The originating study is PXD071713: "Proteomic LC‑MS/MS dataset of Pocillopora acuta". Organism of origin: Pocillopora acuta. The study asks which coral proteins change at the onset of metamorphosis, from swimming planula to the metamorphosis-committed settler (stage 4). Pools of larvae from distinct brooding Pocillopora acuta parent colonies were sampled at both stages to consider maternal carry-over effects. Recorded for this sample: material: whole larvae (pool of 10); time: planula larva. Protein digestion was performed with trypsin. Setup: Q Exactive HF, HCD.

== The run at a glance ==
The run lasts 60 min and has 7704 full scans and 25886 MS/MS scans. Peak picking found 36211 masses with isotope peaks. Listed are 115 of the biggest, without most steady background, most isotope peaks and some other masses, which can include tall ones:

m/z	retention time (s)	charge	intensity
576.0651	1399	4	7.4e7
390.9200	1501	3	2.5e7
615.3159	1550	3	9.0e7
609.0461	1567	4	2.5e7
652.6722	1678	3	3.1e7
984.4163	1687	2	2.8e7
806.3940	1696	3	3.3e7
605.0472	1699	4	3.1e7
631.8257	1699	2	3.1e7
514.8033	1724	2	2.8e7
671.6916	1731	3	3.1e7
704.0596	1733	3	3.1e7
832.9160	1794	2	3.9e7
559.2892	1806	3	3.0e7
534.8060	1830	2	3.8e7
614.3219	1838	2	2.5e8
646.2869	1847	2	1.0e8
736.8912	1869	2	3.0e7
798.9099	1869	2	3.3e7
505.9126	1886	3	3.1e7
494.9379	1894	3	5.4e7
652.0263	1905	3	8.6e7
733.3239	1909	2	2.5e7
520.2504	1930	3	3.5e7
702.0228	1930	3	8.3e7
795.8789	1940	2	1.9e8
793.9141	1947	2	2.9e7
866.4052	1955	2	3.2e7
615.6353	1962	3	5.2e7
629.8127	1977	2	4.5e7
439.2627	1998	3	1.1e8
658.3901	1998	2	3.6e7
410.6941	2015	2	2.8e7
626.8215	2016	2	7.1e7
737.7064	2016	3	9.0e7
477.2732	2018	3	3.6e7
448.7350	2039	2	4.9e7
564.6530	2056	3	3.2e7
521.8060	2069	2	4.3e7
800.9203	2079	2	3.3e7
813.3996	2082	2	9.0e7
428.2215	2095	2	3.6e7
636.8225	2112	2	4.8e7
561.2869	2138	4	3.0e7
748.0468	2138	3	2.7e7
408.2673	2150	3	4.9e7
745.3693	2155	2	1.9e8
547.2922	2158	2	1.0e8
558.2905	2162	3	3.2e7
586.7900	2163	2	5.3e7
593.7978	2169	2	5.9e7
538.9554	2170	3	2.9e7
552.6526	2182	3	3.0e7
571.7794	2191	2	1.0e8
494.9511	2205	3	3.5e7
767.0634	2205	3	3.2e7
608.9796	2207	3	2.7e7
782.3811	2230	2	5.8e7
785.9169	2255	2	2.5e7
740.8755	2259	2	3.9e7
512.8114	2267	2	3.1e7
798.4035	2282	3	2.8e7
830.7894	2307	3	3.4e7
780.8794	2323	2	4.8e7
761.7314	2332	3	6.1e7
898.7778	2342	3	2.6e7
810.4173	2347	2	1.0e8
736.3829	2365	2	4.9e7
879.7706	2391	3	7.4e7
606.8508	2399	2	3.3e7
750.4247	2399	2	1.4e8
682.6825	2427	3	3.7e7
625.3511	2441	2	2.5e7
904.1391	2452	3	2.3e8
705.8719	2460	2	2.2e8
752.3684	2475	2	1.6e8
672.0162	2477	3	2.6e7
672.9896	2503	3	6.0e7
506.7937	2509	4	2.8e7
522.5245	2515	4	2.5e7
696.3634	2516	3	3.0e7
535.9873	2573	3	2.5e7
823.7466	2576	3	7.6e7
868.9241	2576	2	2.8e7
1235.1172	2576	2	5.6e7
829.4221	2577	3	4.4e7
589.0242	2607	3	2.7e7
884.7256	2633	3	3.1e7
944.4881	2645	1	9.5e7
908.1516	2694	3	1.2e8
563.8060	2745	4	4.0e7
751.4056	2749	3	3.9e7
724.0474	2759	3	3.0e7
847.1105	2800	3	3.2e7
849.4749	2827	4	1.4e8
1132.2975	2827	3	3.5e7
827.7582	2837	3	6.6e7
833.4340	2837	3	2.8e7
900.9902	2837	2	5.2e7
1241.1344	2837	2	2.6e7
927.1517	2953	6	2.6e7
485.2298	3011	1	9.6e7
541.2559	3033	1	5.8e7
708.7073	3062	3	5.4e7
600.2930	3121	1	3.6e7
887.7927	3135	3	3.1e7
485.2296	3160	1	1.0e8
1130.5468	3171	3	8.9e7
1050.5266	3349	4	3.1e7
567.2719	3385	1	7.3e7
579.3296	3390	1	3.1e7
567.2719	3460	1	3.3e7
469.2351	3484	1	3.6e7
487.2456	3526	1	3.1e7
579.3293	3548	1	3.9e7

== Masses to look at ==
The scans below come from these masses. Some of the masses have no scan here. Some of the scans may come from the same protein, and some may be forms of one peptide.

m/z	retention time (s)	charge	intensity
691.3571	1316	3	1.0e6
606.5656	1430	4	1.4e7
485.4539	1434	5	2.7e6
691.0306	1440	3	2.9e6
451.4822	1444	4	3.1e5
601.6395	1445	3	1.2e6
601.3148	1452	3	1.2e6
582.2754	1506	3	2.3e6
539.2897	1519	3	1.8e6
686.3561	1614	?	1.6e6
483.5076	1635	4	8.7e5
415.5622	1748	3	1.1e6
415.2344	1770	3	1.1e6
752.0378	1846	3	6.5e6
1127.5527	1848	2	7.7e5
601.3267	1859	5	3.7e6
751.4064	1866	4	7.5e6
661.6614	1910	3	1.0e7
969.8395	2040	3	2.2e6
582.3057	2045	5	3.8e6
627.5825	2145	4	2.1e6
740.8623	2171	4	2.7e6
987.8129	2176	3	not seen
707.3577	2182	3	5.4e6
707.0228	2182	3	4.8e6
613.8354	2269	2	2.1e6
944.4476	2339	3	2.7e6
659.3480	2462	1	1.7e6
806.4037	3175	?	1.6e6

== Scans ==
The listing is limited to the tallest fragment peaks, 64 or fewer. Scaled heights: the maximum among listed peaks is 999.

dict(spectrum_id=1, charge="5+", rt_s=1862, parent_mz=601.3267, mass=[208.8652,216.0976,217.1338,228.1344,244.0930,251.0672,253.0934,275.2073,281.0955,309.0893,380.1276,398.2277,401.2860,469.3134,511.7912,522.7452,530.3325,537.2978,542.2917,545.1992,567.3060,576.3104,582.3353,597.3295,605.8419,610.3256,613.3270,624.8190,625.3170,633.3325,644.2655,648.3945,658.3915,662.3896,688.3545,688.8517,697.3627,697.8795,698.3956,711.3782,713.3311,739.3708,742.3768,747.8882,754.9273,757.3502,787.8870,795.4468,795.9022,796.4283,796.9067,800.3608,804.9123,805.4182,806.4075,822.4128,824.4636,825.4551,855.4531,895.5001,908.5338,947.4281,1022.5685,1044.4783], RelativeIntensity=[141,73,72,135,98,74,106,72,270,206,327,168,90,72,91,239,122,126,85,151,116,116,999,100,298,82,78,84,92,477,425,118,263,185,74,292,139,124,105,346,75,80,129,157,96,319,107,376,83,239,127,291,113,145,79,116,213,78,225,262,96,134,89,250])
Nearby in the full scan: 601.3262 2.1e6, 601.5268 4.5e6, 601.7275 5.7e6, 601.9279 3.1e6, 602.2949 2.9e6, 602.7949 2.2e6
Likeliest peptide: GKLNEAELKLNLANTQ(+0.98)IENLHQELLR
How sure: probable
Other contenders: GKLNEAELKLNLANTQIENLHQELLR isolated at M+1 - unlikely
A deamidated peptide is hard to tell from a heavier isotope of the unmodified one.
Identified fragments, assuming the first: y3 at 401.2860; y4 at 530.3325; y5 at 658.3915; y6 at 795.4468; y6++ at 398.2277; y7 at 908.5338; y8 at 1022.5685; y8++ at 511.7912; y9++ at 576.3104; y11++ at 697.3627; y12++ at 747.8882; y13++ at 804.9123; b5 at 542.2917; b6 at 613.3270; b7 at 742.3768; b8 at 855.4531; b11++ at 605.8419; b12++ at 662.3896; b14++ at 754.9273; b15+++ at 537.2978; y9-H2O++ at 567.3060; y11-NH3++ at 688.8517; y13-H2O++ at 795.9022; b11-NH3++ at 597.3295; b15-H2O++ at 796.4283; internal LKLN at 469.3134; y13++ M+1 at 805.4182

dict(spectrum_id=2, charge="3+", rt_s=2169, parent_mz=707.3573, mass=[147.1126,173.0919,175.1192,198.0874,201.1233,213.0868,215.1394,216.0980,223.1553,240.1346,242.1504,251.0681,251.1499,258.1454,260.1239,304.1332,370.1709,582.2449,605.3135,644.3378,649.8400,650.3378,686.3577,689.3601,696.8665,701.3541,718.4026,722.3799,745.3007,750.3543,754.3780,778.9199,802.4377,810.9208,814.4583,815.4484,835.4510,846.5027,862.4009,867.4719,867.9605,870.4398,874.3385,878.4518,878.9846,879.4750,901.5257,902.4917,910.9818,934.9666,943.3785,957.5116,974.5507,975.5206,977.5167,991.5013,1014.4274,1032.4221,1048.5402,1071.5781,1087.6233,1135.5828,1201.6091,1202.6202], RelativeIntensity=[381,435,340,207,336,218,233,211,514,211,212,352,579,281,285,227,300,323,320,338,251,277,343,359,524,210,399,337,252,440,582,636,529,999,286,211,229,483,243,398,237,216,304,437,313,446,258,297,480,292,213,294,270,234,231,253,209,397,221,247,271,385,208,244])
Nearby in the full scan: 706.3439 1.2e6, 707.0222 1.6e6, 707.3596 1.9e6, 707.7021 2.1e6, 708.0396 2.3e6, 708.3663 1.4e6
Likeliest peptide: HLESDYESALQKISELEK isolated at M+1
How sure: confident
Identified fragments: y1 at 147.1126; y5 at 605.3135; y6 at 718.4026; y7 at 846.5027; y8 at 974.5507; y9 at 1087.6233; y15++ at 870.4398; y16++ at 934.9666; y17++ at 991.5013; b2 at 251.1499; b5 at 582.2449; b6 at 745.3007; b9 at 1032.4221; y2-H2O at 258.1454; y8-NH3 at 957.5116; b8-H2O at 943.3785; b9-H2O at 1014.4274; a2 at 223.1553; parent-NH3+++ at 701.3541

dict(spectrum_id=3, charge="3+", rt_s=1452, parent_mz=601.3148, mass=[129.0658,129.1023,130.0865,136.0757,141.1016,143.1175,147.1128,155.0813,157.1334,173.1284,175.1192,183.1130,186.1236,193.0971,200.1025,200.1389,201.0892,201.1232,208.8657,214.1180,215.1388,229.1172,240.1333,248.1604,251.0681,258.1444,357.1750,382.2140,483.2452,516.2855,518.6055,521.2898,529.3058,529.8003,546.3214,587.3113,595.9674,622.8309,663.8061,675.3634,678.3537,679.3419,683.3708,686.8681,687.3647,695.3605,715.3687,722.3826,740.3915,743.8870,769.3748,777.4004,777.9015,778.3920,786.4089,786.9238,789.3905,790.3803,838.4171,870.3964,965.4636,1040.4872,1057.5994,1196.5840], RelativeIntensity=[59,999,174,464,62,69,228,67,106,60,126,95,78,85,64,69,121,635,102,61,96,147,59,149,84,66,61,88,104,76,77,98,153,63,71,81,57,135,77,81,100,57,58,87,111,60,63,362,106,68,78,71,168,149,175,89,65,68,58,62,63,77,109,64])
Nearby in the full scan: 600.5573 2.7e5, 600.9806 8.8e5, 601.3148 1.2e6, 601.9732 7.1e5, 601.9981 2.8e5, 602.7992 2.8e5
Likeliest peptide: DLQAQANLRGELNETK isolated at M+2
How sure: confident
Identified fragments: y1 at 147.1128; y2 at 248.1604; y7 at 790.3803; y10++ at 587.3113; y11++ at 622.8309; y12++ at 686.8681; y13++ at 722.3826; y14++ at 786.4089; b2 at 229.1172; b3 at 357.1750; b11 at 1196.5840; y1-H2O at 129.1023; y1-NH3 at 130.0865; y6-H2O at 715.3687; y9-H2O++ at 521.2898; y12-NH3++ at 678.3537; y14-H2O++ at 777.4004; y14-NH3++ at 777.9015; a2 at 201.1232; y12++ M+1 at 687.3647

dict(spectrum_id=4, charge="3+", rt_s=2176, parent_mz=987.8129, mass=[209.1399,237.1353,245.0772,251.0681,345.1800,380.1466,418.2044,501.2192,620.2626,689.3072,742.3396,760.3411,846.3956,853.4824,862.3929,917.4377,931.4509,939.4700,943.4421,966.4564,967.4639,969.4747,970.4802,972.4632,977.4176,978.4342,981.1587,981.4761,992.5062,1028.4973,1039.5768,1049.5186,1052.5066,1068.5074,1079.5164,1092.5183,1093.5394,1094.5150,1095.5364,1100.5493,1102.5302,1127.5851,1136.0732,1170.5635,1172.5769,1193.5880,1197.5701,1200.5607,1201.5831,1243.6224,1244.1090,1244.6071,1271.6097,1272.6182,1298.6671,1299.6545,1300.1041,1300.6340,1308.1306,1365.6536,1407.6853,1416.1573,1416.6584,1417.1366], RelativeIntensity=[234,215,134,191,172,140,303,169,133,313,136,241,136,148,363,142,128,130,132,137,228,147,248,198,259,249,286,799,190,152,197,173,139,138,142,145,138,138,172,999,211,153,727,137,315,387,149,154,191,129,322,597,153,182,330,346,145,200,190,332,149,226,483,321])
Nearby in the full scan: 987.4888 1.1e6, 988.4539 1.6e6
Likeliest peptide: KTDQTDAPGIVSSLRGQIDDLESDNER isolated at M+2
How sure: confident
Identified fragments: y3 at 418.2044; y5 at 620.2626; y7 at 862.3929; y8 at 977.4176; y16++ at 917.4377; y20++ at 1100.5493; y21++ at 1136.0732; y22++ at 1193.5880; y23++ at 1244.1090; y24++ at 1308.1306; y25++ at 1365.6536; y26++ at 1416.1573; b3 at 345.1800; b6 at 689.3072; b7 at 760.3411; b13 at 1300.6340; b20++ at 1049.5186; b24++ at 1271.6097; b7-H2O at 742.3396; parent-H2O+++ at 981.1587; parent-NH3+++ at 981.4761; y23++ M+1 at 1244.6071; y26++ M+1 at 1416.6584

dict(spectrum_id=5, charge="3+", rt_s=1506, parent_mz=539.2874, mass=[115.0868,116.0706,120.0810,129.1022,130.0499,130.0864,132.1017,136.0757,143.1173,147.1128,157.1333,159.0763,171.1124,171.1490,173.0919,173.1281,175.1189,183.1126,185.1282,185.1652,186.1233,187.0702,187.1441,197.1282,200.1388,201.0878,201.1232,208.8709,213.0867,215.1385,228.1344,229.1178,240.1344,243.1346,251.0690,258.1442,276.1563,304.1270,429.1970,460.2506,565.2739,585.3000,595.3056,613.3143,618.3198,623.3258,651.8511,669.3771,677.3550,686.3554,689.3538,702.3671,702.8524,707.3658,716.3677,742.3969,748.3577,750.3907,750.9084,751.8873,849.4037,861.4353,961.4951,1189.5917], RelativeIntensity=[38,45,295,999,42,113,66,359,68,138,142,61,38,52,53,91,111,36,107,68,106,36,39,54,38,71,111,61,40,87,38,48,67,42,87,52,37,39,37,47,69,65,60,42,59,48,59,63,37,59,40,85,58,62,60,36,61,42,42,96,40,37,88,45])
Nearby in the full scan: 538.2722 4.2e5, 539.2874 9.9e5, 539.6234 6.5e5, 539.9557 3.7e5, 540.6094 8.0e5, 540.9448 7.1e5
Likeliest peptide: IAELDITNKVNEEK
How sure: confident
Identified fragments: y1 at 147.1128; y2 at 276.1563; y8 at 961.4951; y10 at 1189.5917; y10++ at 595.3056; y11++ at 651.8511; y12++ at 716.3677; y13++ at 751.8873; b2 at 185.1282; y1-H2O at 129.1022; y1-NH3 at 130.0864; y2-H2O at 258.1442; y12-H2O++ at 707.3658; a2 at 157.1333; internal AELD at 429.1970

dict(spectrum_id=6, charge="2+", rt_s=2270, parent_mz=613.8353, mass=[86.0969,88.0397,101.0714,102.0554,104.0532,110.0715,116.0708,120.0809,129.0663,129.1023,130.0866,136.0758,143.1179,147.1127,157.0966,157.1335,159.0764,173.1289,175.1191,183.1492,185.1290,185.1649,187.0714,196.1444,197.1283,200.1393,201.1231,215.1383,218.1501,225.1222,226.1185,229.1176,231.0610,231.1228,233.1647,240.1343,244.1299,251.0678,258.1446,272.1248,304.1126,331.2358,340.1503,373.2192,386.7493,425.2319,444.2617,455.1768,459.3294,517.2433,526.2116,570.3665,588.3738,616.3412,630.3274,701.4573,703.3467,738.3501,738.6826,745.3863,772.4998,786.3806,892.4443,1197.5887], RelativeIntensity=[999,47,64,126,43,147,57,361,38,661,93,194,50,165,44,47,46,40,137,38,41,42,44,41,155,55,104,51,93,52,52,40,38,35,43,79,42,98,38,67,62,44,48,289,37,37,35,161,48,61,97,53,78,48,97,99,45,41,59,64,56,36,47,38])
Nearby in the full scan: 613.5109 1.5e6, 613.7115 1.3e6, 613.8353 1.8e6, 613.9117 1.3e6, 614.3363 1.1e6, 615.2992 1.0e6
Likeliest peptide: (-17.03)-QLDDALEKLAK
How sure: confident
Identified fragments: y1 at 147.1127; y2 at 218.1501; y3 at 331.2358; y4 at 459.3294; y5 at 588.3738; y6 at 701.4573; y7 at 772.4998; y7++ at 386.7493; y8++ at 444.2617; b2 at 225.1222; b3 at 340.1503; b4 at 455.1768; b5 at 526.2116; y1-H2O at 129.1023; y1-NH3 at 130.0866; y2-H2O at 200.1393; y2-NH3 at 201.1231; y5-H2O at 570.3665; a2 at 197.1283; imm L/I at 86.0969; imm D at 88.0397; imm Q at 101.0714; imm E at 102.0554

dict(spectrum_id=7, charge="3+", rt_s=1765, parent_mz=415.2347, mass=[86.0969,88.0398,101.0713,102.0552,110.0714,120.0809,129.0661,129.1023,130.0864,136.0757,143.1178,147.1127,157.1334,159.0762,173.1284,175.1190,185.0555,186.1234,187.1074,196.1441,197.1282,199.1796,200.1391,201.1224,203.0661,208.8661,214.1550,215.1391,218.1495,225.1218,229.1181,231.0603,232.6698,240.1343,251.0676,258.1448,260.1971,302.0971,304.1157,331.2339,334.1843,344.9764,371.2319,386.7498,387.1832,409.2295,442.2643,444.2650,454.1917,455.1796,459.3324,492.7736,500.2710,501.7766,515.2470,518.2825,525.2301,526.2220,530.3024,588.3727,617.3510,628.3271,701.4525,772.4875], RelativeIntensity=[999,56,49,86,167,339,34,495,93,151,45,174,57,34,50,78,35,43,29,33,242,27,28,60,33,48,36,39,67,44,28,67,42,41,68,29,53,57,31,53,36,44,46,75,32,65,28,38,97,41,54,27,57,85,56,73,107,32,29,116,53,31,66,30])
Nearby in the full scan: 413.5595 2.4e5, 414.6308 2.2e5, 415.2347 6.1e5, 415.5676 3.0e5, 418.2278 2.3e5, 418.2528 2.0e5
Relative to scan 6, the neutral mass is about 17.03 Da heavier. The peaks in common include that scan's y2, y3, y4, y5, y6, y7, y7++ and y8++.
Likeliest peptide: QLDDALEKLAK
How sure: confident
Identified fragments: y1 at 147.1127; y2 at 218.1495; y3 at 331.2339; y4 at 459.3324; y5 at 588.3727; y6 at 701.4525; y7 at 772.4875; y7++ at 386.7498; y8++ at 444.2650; y9++ at 501.7766; y1-H2O at 129.1023; y1-NH3 at 130.0864; y2-H2O at 200.1391; y2-NH3 at 201.1224; y9-H2O++ at 492.7736; b2-NH3 at 225.1218; b4-H2O at 454.1917; b4-NH3 at 455.1796; b5-H2O at 525.2301; a1 at 101.0713; a2 at 214.1550; parent-H2O+++ at 409.2295; internal DD-CO at 203.0661; internal LD at 229.1181; internal DD at 231.0603; internal EK-H2O at 240.1343; internal EK at 258.1448; internal DDA at 302.0971; internal ALEK at 442.2643; imm L/I at 86.0969; imm D at 88.0398; imm E at 102.0552

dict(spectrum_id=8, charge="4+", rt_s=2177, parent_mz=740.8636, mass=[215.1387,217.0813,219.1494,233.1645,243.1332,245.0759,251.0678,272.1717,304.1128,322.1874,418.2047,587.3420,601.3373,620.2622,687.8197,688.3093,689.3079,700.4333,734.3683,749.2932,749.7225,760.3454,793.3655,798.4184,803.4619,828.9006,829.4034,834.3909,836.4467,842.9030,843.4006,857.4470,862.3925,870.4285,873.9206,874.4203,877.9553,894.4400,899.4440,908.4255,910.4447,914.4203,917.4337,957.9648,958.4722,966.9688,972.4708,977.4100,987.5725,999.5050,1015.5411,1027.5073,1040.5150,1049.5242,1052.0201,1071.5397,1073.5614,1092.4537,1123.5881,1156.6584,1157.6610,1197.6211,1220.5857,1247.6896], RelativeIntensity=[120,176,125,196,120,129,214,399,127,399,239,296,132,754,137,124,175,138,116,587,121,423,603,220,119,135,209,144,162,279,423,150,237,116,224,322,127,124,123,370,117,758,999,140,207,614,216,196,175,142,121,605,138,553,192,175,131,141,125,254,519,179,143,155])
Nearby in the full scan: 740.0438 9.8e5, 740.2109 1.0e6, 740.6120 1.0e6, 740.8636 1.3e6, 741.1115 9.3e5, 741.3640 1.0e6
Likeliest peptide: KTDQTDAPGIVSSLRGQIDDLESDNER isolated at M+1
How sure: confident
Identified fragments: y3 at 418.2047; y5 at 620.2622; y7 at 862.3925; y8 at 977.4100; y9 at 1092.4537; y15++ at 873.9206; y16++ at 917.4337; y17++ at 966.9688; y19++ at 1052.0201; b6 at 689.3079; b7 at 760.3454; b9 at 914.4203; b10 at 1027.5073; b17++ at 877.9553; b20++ at 1049.5242; y16-H2O++ at 908.4255; y17-H2O++ at 957.9648; b20-H2O++ at 1040.5150; a10 at 999.5050; internal LE-CO at 215.1387; internal TD at 217.0813; internal LE at 243.1332; y15++ M+1 at 874.4203; y17-H2O++ M+1 at 958.4722

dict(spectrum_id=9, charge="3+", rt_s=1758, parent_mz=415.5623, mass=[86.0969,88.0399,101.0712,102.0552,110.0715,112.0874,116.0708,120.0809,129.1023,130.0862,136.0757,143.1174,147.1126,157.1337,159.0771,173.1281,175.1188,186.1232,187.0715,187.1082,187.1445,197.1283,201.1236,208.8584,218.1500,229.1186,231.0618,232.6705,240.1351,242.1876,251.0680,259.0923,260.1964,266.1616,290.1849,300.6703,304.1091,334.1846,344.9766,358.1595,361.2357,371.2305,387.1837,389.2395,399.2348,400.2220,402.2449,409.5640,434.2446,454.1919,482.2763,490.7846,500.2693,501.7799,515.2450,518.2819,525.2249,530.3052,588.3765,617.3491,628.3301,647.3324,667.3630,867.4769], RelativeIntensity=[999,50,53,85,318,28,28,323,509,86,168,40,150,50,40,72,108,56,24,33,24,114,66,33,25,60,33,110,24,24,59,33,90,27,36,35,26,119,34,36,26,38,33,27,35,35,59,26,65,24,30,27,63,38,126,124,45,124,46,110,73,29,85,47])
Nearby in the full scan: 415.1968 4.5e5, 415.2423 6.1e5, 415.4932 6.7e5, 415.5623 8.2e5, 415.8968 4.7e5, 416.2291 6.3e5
Likeliest peptide: Q(+0.98)LDDALEKLAK
How sure: possible
Other contenders: QLDDALEKLAK isolated at M+1 - unlikely; KLFNSHEELK - unlikely
Identified fragments, assuming the first: y1 at 147.1126; y2 at 218.1500; y5 at 588.3765; y9++ at 501.7799; b3 at 358.1595; y1-H2O at 129.1023; y1-NH3 at 130.0862; y2-NH3 at 201.1236; a1 at 102.0552; parent-H2O+++ at 409.5640; internal LEK at 371.2305; imm L/I at 86.0969; imm D at 88.0399

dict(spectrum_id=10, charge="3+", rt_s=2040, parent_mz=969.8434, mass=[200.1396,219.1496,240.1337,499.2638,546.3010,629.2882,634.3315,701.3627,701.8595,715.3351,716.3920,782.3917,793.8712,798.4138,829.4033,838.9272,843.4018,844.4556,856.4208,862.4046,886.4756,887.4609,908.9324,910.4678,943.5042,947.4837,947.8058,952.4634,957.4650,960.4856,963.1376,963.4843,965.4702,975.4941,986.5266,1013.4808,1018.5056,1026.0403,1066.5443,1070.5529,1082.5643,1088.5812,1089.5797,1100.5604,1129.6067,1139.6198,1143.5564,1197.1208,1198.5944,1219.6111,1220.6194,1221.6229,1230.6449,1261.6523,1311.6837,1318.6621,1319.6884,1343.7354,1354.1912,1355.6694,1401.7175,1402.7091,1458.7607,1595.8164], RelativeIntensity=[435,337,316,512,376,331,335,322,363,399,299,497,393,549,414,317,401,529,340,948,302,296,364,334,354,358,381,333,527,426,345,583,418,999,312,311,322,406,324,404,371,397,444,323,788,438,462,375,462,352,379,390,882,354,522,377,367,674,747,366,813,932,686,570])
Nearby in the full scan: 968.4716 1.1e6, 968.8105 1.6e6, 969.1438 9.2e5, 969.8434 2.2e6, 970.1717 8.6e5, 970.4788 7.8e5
Likeliest peptide: AKADQDNLTIQIHDLTGEVQAVKQDR isolated at M+1
How sure: confident
Identified fragments: y4 at 546.3010; y6 at 716.3920; y7 at 844.4556; y10 at 1129.6067; y11 at 1230.6449; y12 at 1343.7354; y13 at 1458.7607; y14 at 1595.8164; y14++ at 798.4138; y18++ at 1026.0403; y20++ at 1139.6198; y21++ at 1197.1208; y23++ at 1318.6621; y24++ at 1354.1912; b2 at 200.1396; b6 at 629.2882; b8 at 856.4208; b9 at 957.4650; b10 at 1070.5529; b11 at 1198.5944; b12 at 1311.6837; b14++ at 782.3917; b15++ at 838.9272; y16-NH3++ at 910.4678; parent-H2O+++ at 963.4843

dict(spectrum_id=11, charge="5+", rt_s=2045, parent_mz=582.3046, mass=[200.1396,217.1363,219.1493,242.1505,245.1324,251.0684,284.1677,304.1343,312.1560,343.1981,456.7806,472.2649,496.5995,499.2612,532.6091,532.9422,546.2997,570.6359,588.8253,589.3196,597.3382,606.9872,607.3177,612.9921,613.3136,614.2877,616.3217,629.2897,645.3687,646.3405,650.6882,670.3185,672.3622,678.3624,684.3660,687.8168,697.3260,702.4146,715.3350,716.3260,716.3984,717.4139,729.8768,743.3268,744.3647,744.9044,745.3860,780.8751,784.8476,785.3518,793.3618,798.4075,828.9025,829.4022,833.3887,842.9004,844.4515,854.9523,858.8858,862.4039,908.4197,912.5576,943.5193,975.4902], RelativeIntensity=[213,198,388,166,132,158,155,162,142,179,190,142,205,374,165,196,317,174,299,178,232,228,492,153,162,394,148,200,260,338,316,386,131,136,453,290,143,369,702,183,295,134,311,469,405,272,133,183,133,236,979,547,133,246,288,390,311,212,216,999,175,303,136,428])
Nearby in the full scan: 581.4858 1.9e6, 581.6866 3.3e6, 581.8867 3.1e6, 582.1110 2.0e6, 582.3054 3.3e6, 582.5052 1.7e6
Likeliest peptide: AKADQDNLTIQIHDLTGEVQAVKQDR isolated at M+1
How sure: probable
Identified fragments: y4 at 546.2997; y5 at 645.3687; y6 at 716.3984; y7 at 844.4515; y8 at 943.5193; y8++ at 472.2649; y12++ at 672.3622; y13++ at 729.8768; y14++ at 798.4075; y14+++ at 532.6091; y15++ at 854.9523; y16+++ at 612.9921; y17+++ at 650.6882; y18+++ at 684.3660; b2 at 200.1396; b6 at 629.2897; b7 at 743.3268; y11-NH3++ at 607.3177; a7 at 715.3350; internal TIQ at 343.1981; y14+++ M+1 at 532.9422

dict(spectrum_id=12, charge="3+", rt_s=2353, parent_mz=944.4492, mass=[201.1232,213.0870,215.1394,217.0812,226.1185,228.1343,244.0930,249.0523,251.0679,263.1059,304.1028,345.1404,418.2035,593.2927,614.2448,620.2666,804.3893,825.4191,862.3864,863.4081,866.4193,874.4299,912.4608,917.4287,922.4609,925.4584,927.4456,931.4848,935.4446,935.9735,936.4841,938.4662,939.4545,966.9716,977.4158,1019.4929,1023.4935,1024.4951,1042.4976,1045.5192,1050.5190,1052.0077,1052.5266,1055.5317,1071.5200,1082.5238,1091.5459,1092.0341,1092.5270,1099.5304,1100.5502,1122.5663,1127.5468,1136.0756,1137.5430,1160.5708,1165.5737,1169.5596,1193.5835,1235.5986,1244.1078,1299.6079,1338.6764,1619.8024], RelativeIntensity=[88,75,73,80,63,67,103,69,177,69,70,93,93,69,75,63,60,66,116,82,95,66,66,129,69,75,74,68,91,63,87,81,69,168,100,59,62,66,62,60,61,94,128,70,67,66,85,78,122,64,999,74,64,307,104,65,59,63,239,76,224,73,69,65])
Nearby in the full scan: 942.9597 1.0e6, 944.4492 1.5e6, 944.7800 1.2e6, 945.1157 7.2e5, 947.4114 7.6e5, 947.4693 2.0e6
Likeliest peptide: TDQTDAPGIVSSLRGQIDDLESDNER
How sure: confident
Identified fragments: y3 at 418.2035; y5 at 620.2666; y7 at 862.3864; y8 at 977.4158; y16++ at 917.4287; y17++ at 966.9716; y18++ at 1023.4935; y19++ at 1052.0077; y20++ at 1100.5502; y21++ at 1136.0756; y22++ at 1193.5835; y23++ at 1244.1078; b2 at 217.0812; b3 at 345.1404; y20-H2O++ at 1091.5459; y20-NH3++ at 1092.0341; y21-NH3++ at 1127.5468; y23-NH3++ at 1235.5986; y24-NH3++ at 1299.6079; b6-H2O at 614.2448; internal SL at 201.1232; internal APG at 226.1185; internal DQ at 244.0930; y20-NH3++ M+1 at 1092.5270

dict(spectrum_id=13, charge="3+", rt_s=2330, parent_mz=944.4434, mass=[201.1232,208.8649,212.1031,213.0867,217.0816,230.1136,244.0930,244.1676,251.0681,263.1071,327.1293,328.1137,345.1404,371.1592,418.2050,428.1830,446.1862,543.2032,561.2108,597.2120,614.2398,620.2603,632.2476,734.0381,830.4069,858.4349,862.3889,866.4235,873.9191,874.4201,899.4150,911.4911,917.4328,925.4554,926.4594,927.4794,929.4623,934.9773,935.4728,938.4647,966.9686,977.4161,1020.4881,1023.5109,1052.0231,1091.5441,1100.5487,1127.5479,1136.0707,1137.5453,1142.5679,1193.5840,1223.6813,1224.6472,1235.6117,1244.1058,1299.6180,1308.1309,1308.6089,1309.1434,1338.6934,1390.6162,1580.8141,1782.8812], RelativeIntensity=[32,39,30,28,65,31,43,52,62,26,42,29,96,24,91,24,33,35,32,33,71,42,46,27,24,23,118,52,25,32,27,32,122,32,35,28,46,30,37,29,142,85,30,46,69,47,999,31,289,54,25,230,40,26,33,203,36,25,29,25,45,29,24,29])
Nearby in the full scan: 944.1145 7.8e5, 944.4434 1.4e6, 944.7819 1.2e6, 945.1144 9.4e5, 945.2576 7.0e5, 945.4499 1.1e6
The same precursor as scan 12 and at about the same time. Shared peaks include scan 12's y16++, y17++, y18++, y19++, y20++, y21++, y22++ and y23++.
Likeliest peptide: TDQTDAPGIVSSLRGQIDDLESDNER
How sure: confident
Identified fragments: y3 at 418.2050; y5 at 620.2603; y7 at 862.3889; y8 at 977.4161; y12 at 1390.6162; y14++ at 830.4069; y15++ at 873.9191; y16++ at 917.4328; y17++ at 966.9686; y18++ at 1023.5109; y19++ at 1052.0231; y20++ at 1100.5487; y21++ at 1136.0707; y22++ at 1193.5840; y23++ at 1244.1058; y24++ at 1308.1309; b2 at 217.0816; b3 at 345.1404; b4 at 446.1862; b5 at 561.2108; b6 at 632.2476; b9 at 899.4150; y20-H2O++ at 1091.5441; y21-NH3++ at 1127.5479; y23-NH3++ at 1235.6117; y24-NH3++ at 1299.6180; b3-H2O at 327.1293; b3-NH3 at 328.1137; b4-H2O at 428.1830; b5-H2O at 543.2032; b6-H2O at 614.2398; internal SL at 201.1232; internal QT-H2O at 212.1031; internal QT at 230.1136; internal DQ at 244.0930; y15++ M+1 at 874.4201

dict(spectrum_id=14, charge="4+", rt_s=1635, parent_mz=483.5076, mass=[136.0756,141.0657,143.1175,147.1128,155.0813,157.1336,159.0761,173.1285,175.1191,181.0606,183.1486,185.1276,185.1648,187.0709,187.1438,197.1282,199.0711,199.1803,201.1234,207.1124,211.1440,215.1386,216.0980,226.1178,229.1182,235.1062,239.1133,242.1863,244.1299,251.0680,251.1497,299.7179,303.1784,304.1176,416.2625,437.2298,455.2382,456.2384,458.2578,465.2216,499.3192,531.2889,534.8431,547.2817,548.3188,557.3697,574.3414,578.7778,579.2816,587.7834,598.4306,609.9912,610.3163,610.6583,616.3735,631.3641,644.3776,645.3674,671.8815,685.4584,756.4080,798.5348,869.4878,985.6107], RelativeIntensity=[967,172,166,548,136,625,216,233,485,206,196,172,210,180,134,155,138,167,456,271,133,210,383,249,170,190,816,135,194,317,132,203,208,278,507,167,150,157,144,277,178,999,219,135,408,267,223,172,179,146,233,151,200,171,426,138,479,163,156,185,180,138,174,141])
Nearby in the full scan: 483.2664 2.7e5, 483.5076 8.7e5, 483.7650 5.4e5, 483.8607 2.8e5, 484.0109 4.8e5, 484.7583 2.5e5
Likeliest peptide: DKTLKENDETILDLQR
How sure: confident
Identified fragments: y1 at 175.1191; y2 at 303.1784; y3 at 416.2625; y4 at 531.2889; y5 at 644.3776; b2 at 244.1299; b4 at 458.2578; b10++ at 587.7834; b2-H2O at 226.1178; b10-H2O++ at 578.7778; b10-H2O++ M+1 at 579.2816

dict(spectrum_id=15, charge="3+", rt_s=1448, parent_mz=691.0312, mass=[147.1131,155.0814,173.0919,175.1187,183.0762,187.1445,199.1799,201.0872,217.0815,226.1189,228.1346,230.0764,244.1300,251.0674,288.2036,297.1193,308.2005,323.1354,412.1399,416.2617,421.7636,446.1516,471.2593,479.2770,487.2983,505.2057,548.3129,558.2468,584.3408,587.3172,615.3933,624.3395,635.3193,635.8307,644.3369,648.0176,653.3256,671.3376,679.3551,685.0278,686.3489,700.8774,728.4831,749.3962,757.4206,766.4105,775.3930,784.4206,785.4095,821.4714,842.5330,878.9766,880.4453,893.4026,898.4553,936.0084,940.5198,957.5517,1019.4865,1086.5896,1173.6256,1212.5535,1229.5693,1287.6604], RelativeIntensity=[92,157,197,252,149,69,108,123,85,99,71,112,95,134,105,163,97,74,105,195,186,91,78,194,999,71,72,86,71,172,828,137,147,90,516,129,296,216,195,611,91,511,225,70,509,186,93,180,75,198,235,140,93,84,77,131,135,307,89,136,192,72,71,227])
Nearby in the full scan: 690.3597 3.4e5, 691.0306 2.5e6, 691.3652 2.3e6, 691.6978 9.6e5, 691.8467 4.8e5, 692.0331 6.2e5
Likeliest peptide: EANDKLINSEDNLKAQIR
How sure: confident
Identified fragments: y1 at 175.1187; y2 at 288.2036; y3 at 416.2617; y4 at 487.2983; y5 at 615.3933; y5++ at 308.2005; y6 at 728.4831; y7++ at 421.7636; y8 at 957.5517; y8++ at 479.2770; y9 at 1086.5896; y10 at 1173.6256; y10++ at 587.3172; y11 at 1287.6604; y11++ at 644.3369; y12++ at 700.8774; y13++ at 757.4206; y14++ at 821.4714; y15++ at 878.9766; y16++ at 936.0084; y16+++ at 624.3395; y17+++ at 648.0176; b2 at 201.0872; b5 at 558.2468; b6 at 671.3376; b7 at 784.4206; b8 at 898.4553; b11 at 1229.5693; y8-NH3 at 940.5198; y11-NH3++ at 635.8307; b2-H2O at 183.0762; b3-H2O at 297.1193; b6-H2O at 653.3256; b7-H2O at 766.4105; b8-H2O at 880.4453; a2 at 173.0919; parent-H2O+++ at 685.0278; internal SE at 217.0815; internal IN at 228.1346; internal ND at 230.0764; internal DK at 244.1300; internal NSED at 446.1516; internal NDKL at 471.2593

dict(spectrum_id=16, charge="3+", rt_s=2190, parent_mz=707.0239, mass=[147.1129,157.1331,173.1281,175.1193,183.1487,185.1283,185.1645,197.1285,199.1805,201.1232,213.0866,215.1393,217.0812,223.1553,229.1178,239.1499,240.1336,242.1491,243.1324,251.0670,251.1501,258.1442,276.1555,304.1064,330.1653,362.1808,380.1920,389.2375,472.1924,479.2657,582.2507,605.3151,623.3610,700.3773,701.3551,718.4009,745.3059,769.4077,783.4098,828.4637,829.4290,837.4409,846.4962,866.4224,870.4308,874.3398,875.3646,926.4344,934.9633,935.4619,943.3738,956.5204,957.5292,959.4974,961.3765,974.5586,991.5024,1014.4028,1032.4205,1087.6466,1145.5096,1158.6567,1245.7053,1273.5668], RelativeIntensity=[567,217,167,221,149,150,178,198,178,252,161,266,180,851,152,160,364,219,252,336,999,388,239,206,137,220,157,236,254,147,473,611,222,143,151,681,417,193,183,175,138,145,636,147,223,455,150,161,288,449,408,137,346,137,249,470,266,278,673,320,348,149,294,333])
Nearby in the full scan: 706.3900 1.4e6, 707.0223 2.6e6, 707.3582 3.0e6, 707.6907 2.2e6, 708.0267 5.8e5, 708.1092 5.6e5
Likeliest peptide: HLESDYESALQKISELEK
How sure: confident
Identified fragments: y1 at 147.1129; y2 at 276.1555; y3 at 389.2375; y5 at 605.3151; y6 at 718.4009; y7 at 846.4962; y8 at 974.5586; y9 at 1087.6466; y10 at 1158.6567; y11 at 1245.7053; y11++ at 623.3610; y13++ at 769.4077; y15++ at 870.4308; y16++ at 934.9633; y17++ at 991.5024; b2 at 251.1501; b3 at 380.1920; b5 at 582.2507; b6 at 745.3059; b8 at 961.3765; b9 at 1032.4205; b10 at 1145.5096; b11 at 1273.5668; y2-H2O at 258.1442; y6-H2O at 700.3773; y8-NH3 at 957.5292; y8-NH3++ at 479.2657; y16-NH3++ at 926.4344; b3-H2O at 362.1808; b8-H2O at 943.3738; b8-H2O++ at 472.1924; b9-H2O at 1014.4028; a2 at 223.1553; parent-NH3+++ at 701.3551; internal AL-CO at 157.1331; internal IS-CO at 173.1281; internal AL at 185.1283; internal IS at 201.1232; internal LE-CO at 215.1393; internal ES at 217.0812; internal LQ at 242.1491; internal LE at 243.1324; internal LES at 330.1653; y16++ M+1 at 935.4619

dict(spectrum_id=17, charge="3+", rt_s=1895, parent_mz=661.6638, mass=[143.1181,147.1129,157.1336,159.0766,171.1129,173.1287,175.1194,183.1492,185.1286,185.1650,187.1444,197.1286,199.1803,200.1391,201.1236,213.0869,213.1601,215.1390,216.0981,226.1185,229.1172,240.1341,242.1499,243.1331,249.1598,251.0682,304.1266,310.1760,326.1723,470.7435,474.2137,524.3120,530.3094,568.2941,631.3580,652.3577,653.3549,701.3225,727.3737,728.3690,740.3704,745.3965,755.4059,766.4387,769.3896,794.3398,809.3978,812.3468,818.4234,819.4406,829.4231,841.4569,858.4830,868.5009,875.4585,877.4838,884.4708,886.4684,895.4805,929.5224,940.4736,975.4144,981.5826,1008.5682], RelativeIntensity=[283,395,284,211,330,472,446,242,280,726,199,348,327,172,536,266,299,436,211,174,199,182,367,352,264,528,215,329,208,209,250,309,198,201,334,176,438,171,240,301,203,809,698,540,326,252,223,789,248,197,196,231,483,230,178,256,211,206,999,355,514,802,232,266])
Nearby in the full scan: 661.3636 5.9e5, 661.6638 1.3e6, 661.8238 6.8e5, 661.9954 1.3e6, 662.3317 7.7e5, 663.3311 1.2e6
Likeliest peptide: VGSTHDSQYIEIETLYK
How sure: confident
Identified fragments: y1 at 147.1129; y2 at 310.1760; y4 at 524.3120; y5 at 653.3549; y6 at 766.4387; y7 at 895.4805; y8 at 1008.5682; b8 at 812.3468; b9 at 975.4144; y7-H2O at 877.4838; b3-H2O at 226.1185; b8-H2O at 794.3398

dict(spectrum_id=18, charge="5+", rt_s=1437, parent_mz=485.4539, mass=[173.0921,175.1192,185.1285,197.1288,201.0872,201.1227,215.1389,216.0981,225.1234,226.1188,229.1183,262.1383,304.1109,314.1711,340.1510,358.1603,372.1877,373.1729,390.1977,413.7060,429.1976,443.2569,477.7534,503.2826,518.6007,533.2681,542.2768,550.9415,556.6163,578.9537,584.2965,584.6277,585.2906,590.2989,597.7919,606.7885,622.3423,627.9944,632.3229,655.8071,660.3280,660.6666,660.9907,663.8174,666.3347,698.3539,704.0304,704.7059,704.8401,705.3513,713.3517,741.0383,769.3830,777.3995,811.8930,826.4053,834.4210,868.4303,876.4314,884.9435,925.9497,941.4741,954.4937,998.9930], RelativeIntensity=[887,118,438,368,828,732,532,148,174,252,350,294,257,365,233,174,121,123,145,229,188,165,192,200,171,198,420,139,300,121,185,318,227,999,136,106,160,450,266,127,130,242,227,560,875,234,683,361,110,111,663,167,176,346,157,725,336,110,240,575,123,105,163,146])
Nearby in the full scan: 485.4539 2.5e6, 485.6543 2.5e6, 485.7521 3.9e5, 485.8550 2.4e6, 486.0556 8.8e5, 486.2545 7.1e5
Compared with scan 5, this peptide measures about 807.39 Da heavier. Recurring here: scan 5's b2. Moved by the same mass, divided by the ion's charge: that scan's y1 to 954.4937 (y8 here), y10++ to 998.9930 (y17++ here).
Likeliest peptide: IAELDITNKVNEEKGHELQDK
How sure: confident
Identified fragments: y2 at 262.1383; y3 at 390.1977; y4 at 503.2826; y5 at 632.3229; y6 at 769.3830; y7 at 826.4053; y7++ at 413.7060; y8 at 954.4937; y8++ at 477.7534; y11++ at 663.8174; y12++ at 713.3517; y13++ at 777.3995; y13+++ at 518.6007; y14++ at 834.4210; y14+++ at 556.6163; y15++ at 884.9435; y15+++ at 590.2989; y16+++ at 627.9944; y17++ at 998.9930; y17+++ at 666.3347; y18+++ at 704.0304; b2 at 185.1285; b3 at 314.1711; b5 at 542.2768; y3-H2O at 372.1877; y3-NH3 at 373.1729; y9-H2O++ at 533.2681; y10-H2O++ at 597.7919; y12-NH3++ at 704.8401; y15-NH3++ at 876.4314; internal AE-CO at 173.0921; internal IT-H2O at 197.1288; internal AE at 201.0872; internal LD-CO at 201.1227; internal IT at 215.1389; internal TN at 216.0981; internal LD at 229.1183; internal ELD-H2O at 340.1510; internal ELD at 358.1603; internal AELD at 429.1976

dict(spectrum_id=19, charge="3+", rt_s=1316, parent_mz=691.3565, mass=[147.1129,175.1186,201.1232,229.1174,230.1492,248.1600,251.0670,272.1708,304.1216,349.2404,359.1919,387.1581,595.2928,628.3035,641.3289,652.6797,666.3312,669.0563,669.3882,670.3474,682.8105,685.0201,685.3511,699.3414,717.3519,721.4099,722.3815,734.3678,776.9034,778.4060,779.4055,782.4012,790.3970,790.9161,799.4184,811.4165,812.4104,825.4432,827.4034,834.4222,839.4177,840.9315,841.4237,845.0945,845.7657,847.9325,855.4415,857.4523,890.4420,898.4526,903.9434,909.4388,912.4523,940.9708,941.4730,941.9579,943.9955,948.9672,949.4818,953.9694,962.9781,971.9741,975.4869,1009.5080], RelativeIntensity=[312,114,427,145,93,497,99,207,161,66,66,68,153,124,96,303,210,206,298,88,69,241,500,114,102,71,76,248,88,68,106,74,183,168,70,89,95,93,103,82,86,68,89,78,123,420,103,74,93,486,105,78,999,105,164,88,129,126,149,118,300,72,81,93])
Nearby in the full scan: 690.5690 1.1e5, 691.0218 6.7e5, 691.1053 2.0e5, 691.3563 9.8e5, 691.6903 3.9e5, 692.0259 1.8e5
Likeliest peptide: DRDLQAQANLRGELNETK isolated at M+1
How sure: confident
Identified fragments: y1 at 147.1129; y2 at 248.1600; y7 at 790.3970; y13++ at 722.3815; y17+++ at 652.6797; b3 at 387.1581; b5 at 628.3035; b6 at 699.3414; b7 at 827.4034; b11++ at 641.3289; b13++ at 734.3678; b14++ at 790.9161; b15++ at 847.9325; b16++ at 912.4523; b17++ at 962.9781; y2-H2O at 230.1492; y3-H2O at 359.1919; b14-NH3++ at 782.4012; b15-NH3++ at 839.4177; b16-NH3++ at 903.9434; b17-H2O++ at 953.9694; parent-H2O+++ at 685.0201; parent-NH3+++ at 685.3511; internal DL-CO at 201.1232; internal DL at 229.1174

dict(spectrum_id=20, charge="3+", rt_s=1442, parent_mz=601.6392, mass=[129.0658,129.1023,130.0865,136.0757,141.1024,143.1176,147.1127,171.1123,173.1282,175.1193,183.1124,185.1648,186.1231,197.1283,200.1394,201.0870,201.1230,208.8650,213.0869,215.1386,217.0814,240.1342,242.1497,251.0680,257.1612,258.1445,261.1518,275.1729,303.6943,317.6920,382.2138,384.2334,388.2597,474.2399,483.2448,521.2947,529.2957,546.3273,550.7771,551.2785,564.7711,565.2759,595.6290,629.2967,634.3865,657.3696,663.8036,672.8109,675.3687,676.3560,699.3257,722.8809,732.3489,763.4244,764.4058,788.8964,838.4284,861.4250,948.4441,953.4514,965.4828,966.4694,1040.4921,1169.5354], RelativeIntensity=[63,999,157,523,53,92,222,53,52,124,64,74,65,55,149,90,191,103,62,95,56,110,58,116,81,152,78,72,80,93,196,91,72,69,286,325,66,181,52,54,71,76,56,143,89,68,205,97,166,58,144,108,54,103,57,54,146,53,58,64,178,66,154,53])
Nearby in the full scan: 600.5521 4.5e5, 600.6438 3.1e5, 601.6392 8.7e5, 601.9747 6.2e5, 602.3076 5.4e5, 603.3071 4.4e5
Likeliest peptide: NLRHLESDYESALQK
How sure: confident
Identified fragments: y1 at 147.1127; y2 at 275.1729; y3 at 388.2597; y5 at 546.3273; y6 at 675.3687; y7 at 838.4284; y8 at 953.4514; y9 at 1040.4921; y10 at 1169.5354; b3 at 384.2334; b4 at 521.2947; b4++ at 261.1518; b5 at 634.3865; b5++ at 317.6920; b6 at 763.4244; b6++ at 382.2138; b8 at 965.4828; b8++ at 483.2448; b9++ at 564.7711; b10++ at 629.2967; b11++ at 672.8109; y1-H2O at 129.1023; y1-NH3 at 130.0865; y2-H2O at 257.1612; y2-NH3 at 258.1445; y5-NH3 at 529.2957; y6-H2O at 657.3696; b8-NH3 at 948.4441; b8-H2O++ at 474.2399; b11-H2O++ at 663.8036; b12-H2O++ at 699.3257; a2 at 200.1394; parent-H2O+++ at 595.6290; internal ES at 217.0814; internal LQ at 242.1497; imm Y at 136.0757; b9++ M+1 at 565.2759

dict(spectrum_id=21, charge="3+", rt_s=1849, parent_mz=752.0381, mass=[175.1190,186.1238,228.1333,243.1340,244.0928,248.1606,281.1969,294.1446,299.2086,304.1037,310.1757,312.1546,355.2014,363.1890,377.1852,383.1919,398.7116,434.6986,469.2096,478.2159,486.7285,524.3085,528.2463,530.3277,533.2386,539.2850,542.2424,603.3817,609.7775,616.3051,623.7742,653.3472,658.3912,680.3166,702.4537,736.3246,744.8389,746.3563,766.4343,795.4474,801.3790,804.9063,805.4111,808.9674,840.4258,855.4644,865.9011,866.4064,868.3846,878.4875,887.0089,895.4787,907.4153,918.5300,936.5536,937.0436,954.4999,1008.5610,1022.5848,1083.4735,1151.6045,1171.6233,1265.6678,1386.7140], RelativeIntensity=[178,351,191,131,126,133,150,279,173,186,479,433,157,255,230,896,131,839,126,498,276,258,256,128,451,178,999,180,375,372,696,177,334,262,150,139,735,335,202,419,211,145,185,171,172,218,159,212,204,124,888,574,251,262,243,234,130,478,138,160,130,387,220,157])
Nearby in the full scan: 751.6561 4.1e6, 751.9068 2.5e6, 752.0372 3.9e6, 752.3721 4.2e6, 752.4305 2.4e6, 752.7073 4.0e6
Relative to scan 17, this peptide measures about 271.12 Da heavier. Shared peaks include that scan's y2, y4, y5, y6, y7 and y8. Shifted by that mass: that scan's b8 to 1083.4735 (b10 here).
Likeliest peptide: DRVGSTHDSQYIEIETLYK
How sure: confident
Identified fragments: y2 at 310.1757; y4 at 524.3085; y5 at 653.3472; y6 at 766.4343; y7 at 895.4787; y8 at 1008.5610; y9 at 1171.6233; y11 at 1386.7140; b6 at 616.3051; b7++ at 377.1852; b8 at 868.3846; b8++ at 434.6986; b9++ at 478.2159; b10 at 1083.4735; b10++ at 542.2424; b11++ at 623.7742; b12++ at 680.3166; b13++ at 744.8389; b14++ at 801.3790; b15++ at 865.9011; b9-H2O++ at 469.2096; b10-H2O++ at 533.2386; b16-H2O++ at 907.4153; parent-NH3+++ at 746.3563; internal IE at 243.1340; b15++ M+1 at 866.4064

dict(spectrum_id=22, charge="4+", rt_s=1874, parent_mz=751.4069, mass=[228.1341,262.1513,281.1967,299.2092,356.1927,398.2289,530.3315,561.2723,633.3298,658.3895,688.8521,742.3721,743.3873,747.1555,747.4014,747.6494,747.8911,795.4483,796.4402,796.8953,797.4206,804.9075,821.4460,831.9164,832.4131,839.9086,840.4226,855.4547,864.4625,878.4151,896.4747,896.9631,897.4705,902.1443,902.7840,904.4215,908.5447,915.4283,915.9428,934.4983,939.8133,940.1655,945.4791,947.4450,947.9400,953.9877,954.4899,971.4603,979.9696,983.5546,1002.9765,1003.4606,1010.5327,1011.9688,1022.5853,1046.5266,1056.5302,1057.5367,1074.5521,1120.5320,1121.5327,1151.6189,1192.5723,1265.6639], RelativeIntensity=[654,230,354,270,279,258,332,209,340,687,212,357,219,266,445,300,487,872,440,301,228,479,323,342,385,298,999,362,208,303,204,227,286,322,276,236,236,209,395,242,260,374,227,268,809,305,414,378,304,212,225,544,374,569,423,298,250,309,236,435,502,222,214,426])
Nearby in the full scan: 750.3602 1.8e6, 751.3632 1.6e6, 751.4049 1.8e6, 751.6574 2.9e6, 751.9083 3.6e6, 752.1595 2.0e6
Likeliest peptide: GKLNEAELKLNLAN(+0.98)TQIENLHQELLR
How sure: possible
Other contenders: GKLNEAELKLNLANTQ(+0.98)IENLHQELLR - unlikely; GKLNEAELKLN(+0.98)LANTQIENLHQELLR - unlikely
Too few site-determining ions to place the modification firmly.
Identified fragments, assuming the first: y4 at 530.3315; y5 at 658.3895; y6 at 795.4483; y6++ at 398.2289; y7 at 908.5447; y8 at 1022.5853; y9 at 1151.6189; y12++ at 747.4014; y13++ at 804.9075; y14++ at 840.4226; y16++ at 953.9877; y17++ at 1010.5327; y23+++ at 902.1443; b3 at 299.2092; b7 at 742.3721; b8 at 855.4547; b9 at 983.5546; y14-NH3++ at 831.9164; y16-NH3++ at 945.4791; b3-H2O at 281.1967; b15-NH3++ at 797.4206; parent-NH3++++ at 747.1555; y14-NH3++ M+1 at 832.4131; y16++ M+1 at 954.4899

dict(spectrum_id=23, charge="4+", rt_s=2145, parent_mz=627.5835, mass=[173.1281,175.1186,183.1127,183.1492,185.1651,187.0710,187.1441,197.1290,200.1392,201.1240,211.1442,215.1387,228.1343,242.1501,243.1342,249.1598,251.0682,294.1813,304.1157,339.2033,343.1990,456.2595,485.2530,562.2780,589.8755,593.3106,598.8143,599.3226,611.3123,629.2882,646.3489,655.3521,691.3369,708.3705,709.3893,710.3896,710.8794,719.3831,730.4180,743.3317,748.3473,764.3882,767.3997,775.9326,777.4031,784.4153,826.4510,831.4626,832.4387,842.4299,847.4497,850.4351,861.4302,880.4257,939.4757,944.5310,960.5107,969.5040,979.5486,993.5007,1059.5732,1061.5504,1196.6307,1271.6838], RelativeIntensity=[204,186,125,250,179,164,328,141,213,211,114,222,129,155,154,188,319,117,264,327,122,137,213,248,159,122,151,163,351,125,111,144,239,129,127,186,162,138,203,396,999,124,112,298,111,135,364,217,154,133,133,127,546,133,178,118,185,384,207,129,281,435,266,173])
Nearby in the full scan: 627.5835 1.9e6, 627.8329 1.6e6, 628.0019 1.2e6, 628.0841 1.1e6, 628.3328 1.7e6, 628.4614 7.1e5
Likeliest peptide: AKADQDNLTIQIHDLTGEVQAVK
How sure: confident
Identified fragments: y7 at 730.4180; y8 at 831.4626; y9 at 944.5310; y10 at 1059.5732; y11 at 1196.6307; y11++ at 598.8143; y12++ at 655.3521; y13++ at 719.3831; y14++ at 775.9326; y15++ at 826.4510; y19++ at 1061.5504; b2 at 200.1392; b6 at 629.2882; b7 at 743.3317; b16+++ at 593.3106; y12-H2O++ at 646.3489; y13-H2O++ at 710.3896; y13-NH3++ at 710.8794; b2-NH3 at 183.1127; internal TIQ at 343.1990

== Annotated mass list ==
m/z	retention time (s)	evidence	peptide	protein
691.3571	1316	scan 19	DRDLQAQANLRGELNETK isolated at M+1	Uncharacterized protein (A0A3M6T619)
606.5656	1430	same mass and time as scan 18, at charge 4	IAELDITNKVNEEKGHELQDK	Uncharacterized protein (A0A3M6T619)
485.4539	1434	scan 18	IAELDITNKVNEEKGHELQDK	Uncharacterized protein (A0A3M6T619)
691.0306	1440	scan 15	EANDKLINSEDNLKAQIR	Uncharacterized protein (A0A3M6T619)
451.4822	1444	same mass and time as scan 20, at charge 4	NLRHLESDYESALQK	Uncharacterized protein (A0A3M6T619)
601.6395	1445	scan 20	NLRHLESDYESALQK	Uncharacterized protein (A0A3M6T619)
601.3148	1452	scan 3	DLQAQANLRGELNETK isolated at M+2	Uncharacterized protein (A0A3M6T619)
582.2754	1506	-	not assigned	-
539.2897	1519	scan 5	IAELDITNKVNEEK	Uncharacterized protein (A0A3M6T619)
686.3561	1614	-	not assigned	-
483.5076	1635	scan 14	DKTLKENDETILDLQR	Uncharacterized protein (A0A3M6T619)
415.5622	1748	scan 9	Q(+0.98)LDDALEKLAK (only a guess)	Uncharacterized protein (A0A3M6T619), if the peptide is right
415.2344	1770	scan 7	QLDDALEKLAK	Uncharacterized protein (A0A3M6T619)
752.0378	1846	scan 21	DRVGSTHDSQYIEIETLYK	Uncharacterized protein (A0A3M6T619)
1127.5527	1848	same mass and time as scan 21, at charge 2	DRVGSTHDSQYIEIETLYK	Uncharacterized protein (A0A3M6T619)
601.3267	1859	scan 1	GKLNEAELKLNLANTQ(+0.98)IENLHQELLR	Uncharacterized protein (A0A3M6T619)
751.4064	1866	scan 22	GKLNEAELKLNLAN(+0.98)TQIENLHQELLR (site uncertain)	Uncharacterized protein (A0A3M6T619)
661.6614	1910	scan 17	VGSTHDSQYIEIETLYK	Uncharacterized protein (A0A3M6T619)
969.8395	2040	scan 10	AKADQDNLTIQIHDLTGEVQAVKQDR isolated at M+1	Uncharacterized protein (A0A3M6T619)
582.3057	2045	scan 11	AKADQDNLTIQIHDLTGEVQAVKQDR isolated at M+1	Uncharacterized protein (A0A3M6T619)
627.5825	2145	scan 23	AKADQDNLTIQIHDLTGEVQAVK	Uncharacterized protein (A0A3M6T619)
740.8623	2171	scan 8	KTDQTDAPGIVSSLRGQIDDLESDNER isolated at M+1	Uncharacterized protein (A0A3M6T619)
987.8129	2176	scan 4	KTDQTDAPGIVSSLRGQIDDLESDNER isolated at M+2	Uncharacterized protein (A0A3M6T619)
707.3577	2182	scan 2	HLESDYESALQKISELEK isolated at M+1	Uncharacterized protein (A0A3M6T619)
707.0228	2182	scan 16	HLESDYESALQKISELEK	Uncharacterized protein (A0A3M6T619)
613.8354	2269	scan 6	(-17.03)-QLDDALEKLAK	Uncharacterized protein (A0A3M6T619)
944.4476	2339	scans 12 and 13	TDQTDAPGIVSSLRGQIDDLESDNER	Uncharacterized protein (A0A3M6T619)
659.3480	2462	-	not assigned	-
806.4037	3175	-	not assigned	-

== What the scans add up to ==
- Scans 1, 2, 3, 4, 5, 6, 7, 8, 10, 11, 12, 13, 14, 15, 16, 17, 18, 19, 20, 21, 22 and 23: 16 peptides of Uncharacterized protein (pdam_00001018, A0A3M6T619, Pocillopora damicornis). These scans cover residues 1206-1224, 1320-1330, 1523-1543, 1580-1600, 1678-1693, 1704-1730, 1761-1786, 1799-1816, 1822-1847 and 1880-1897 of its 2782 residues. Scan 9 may belong here too.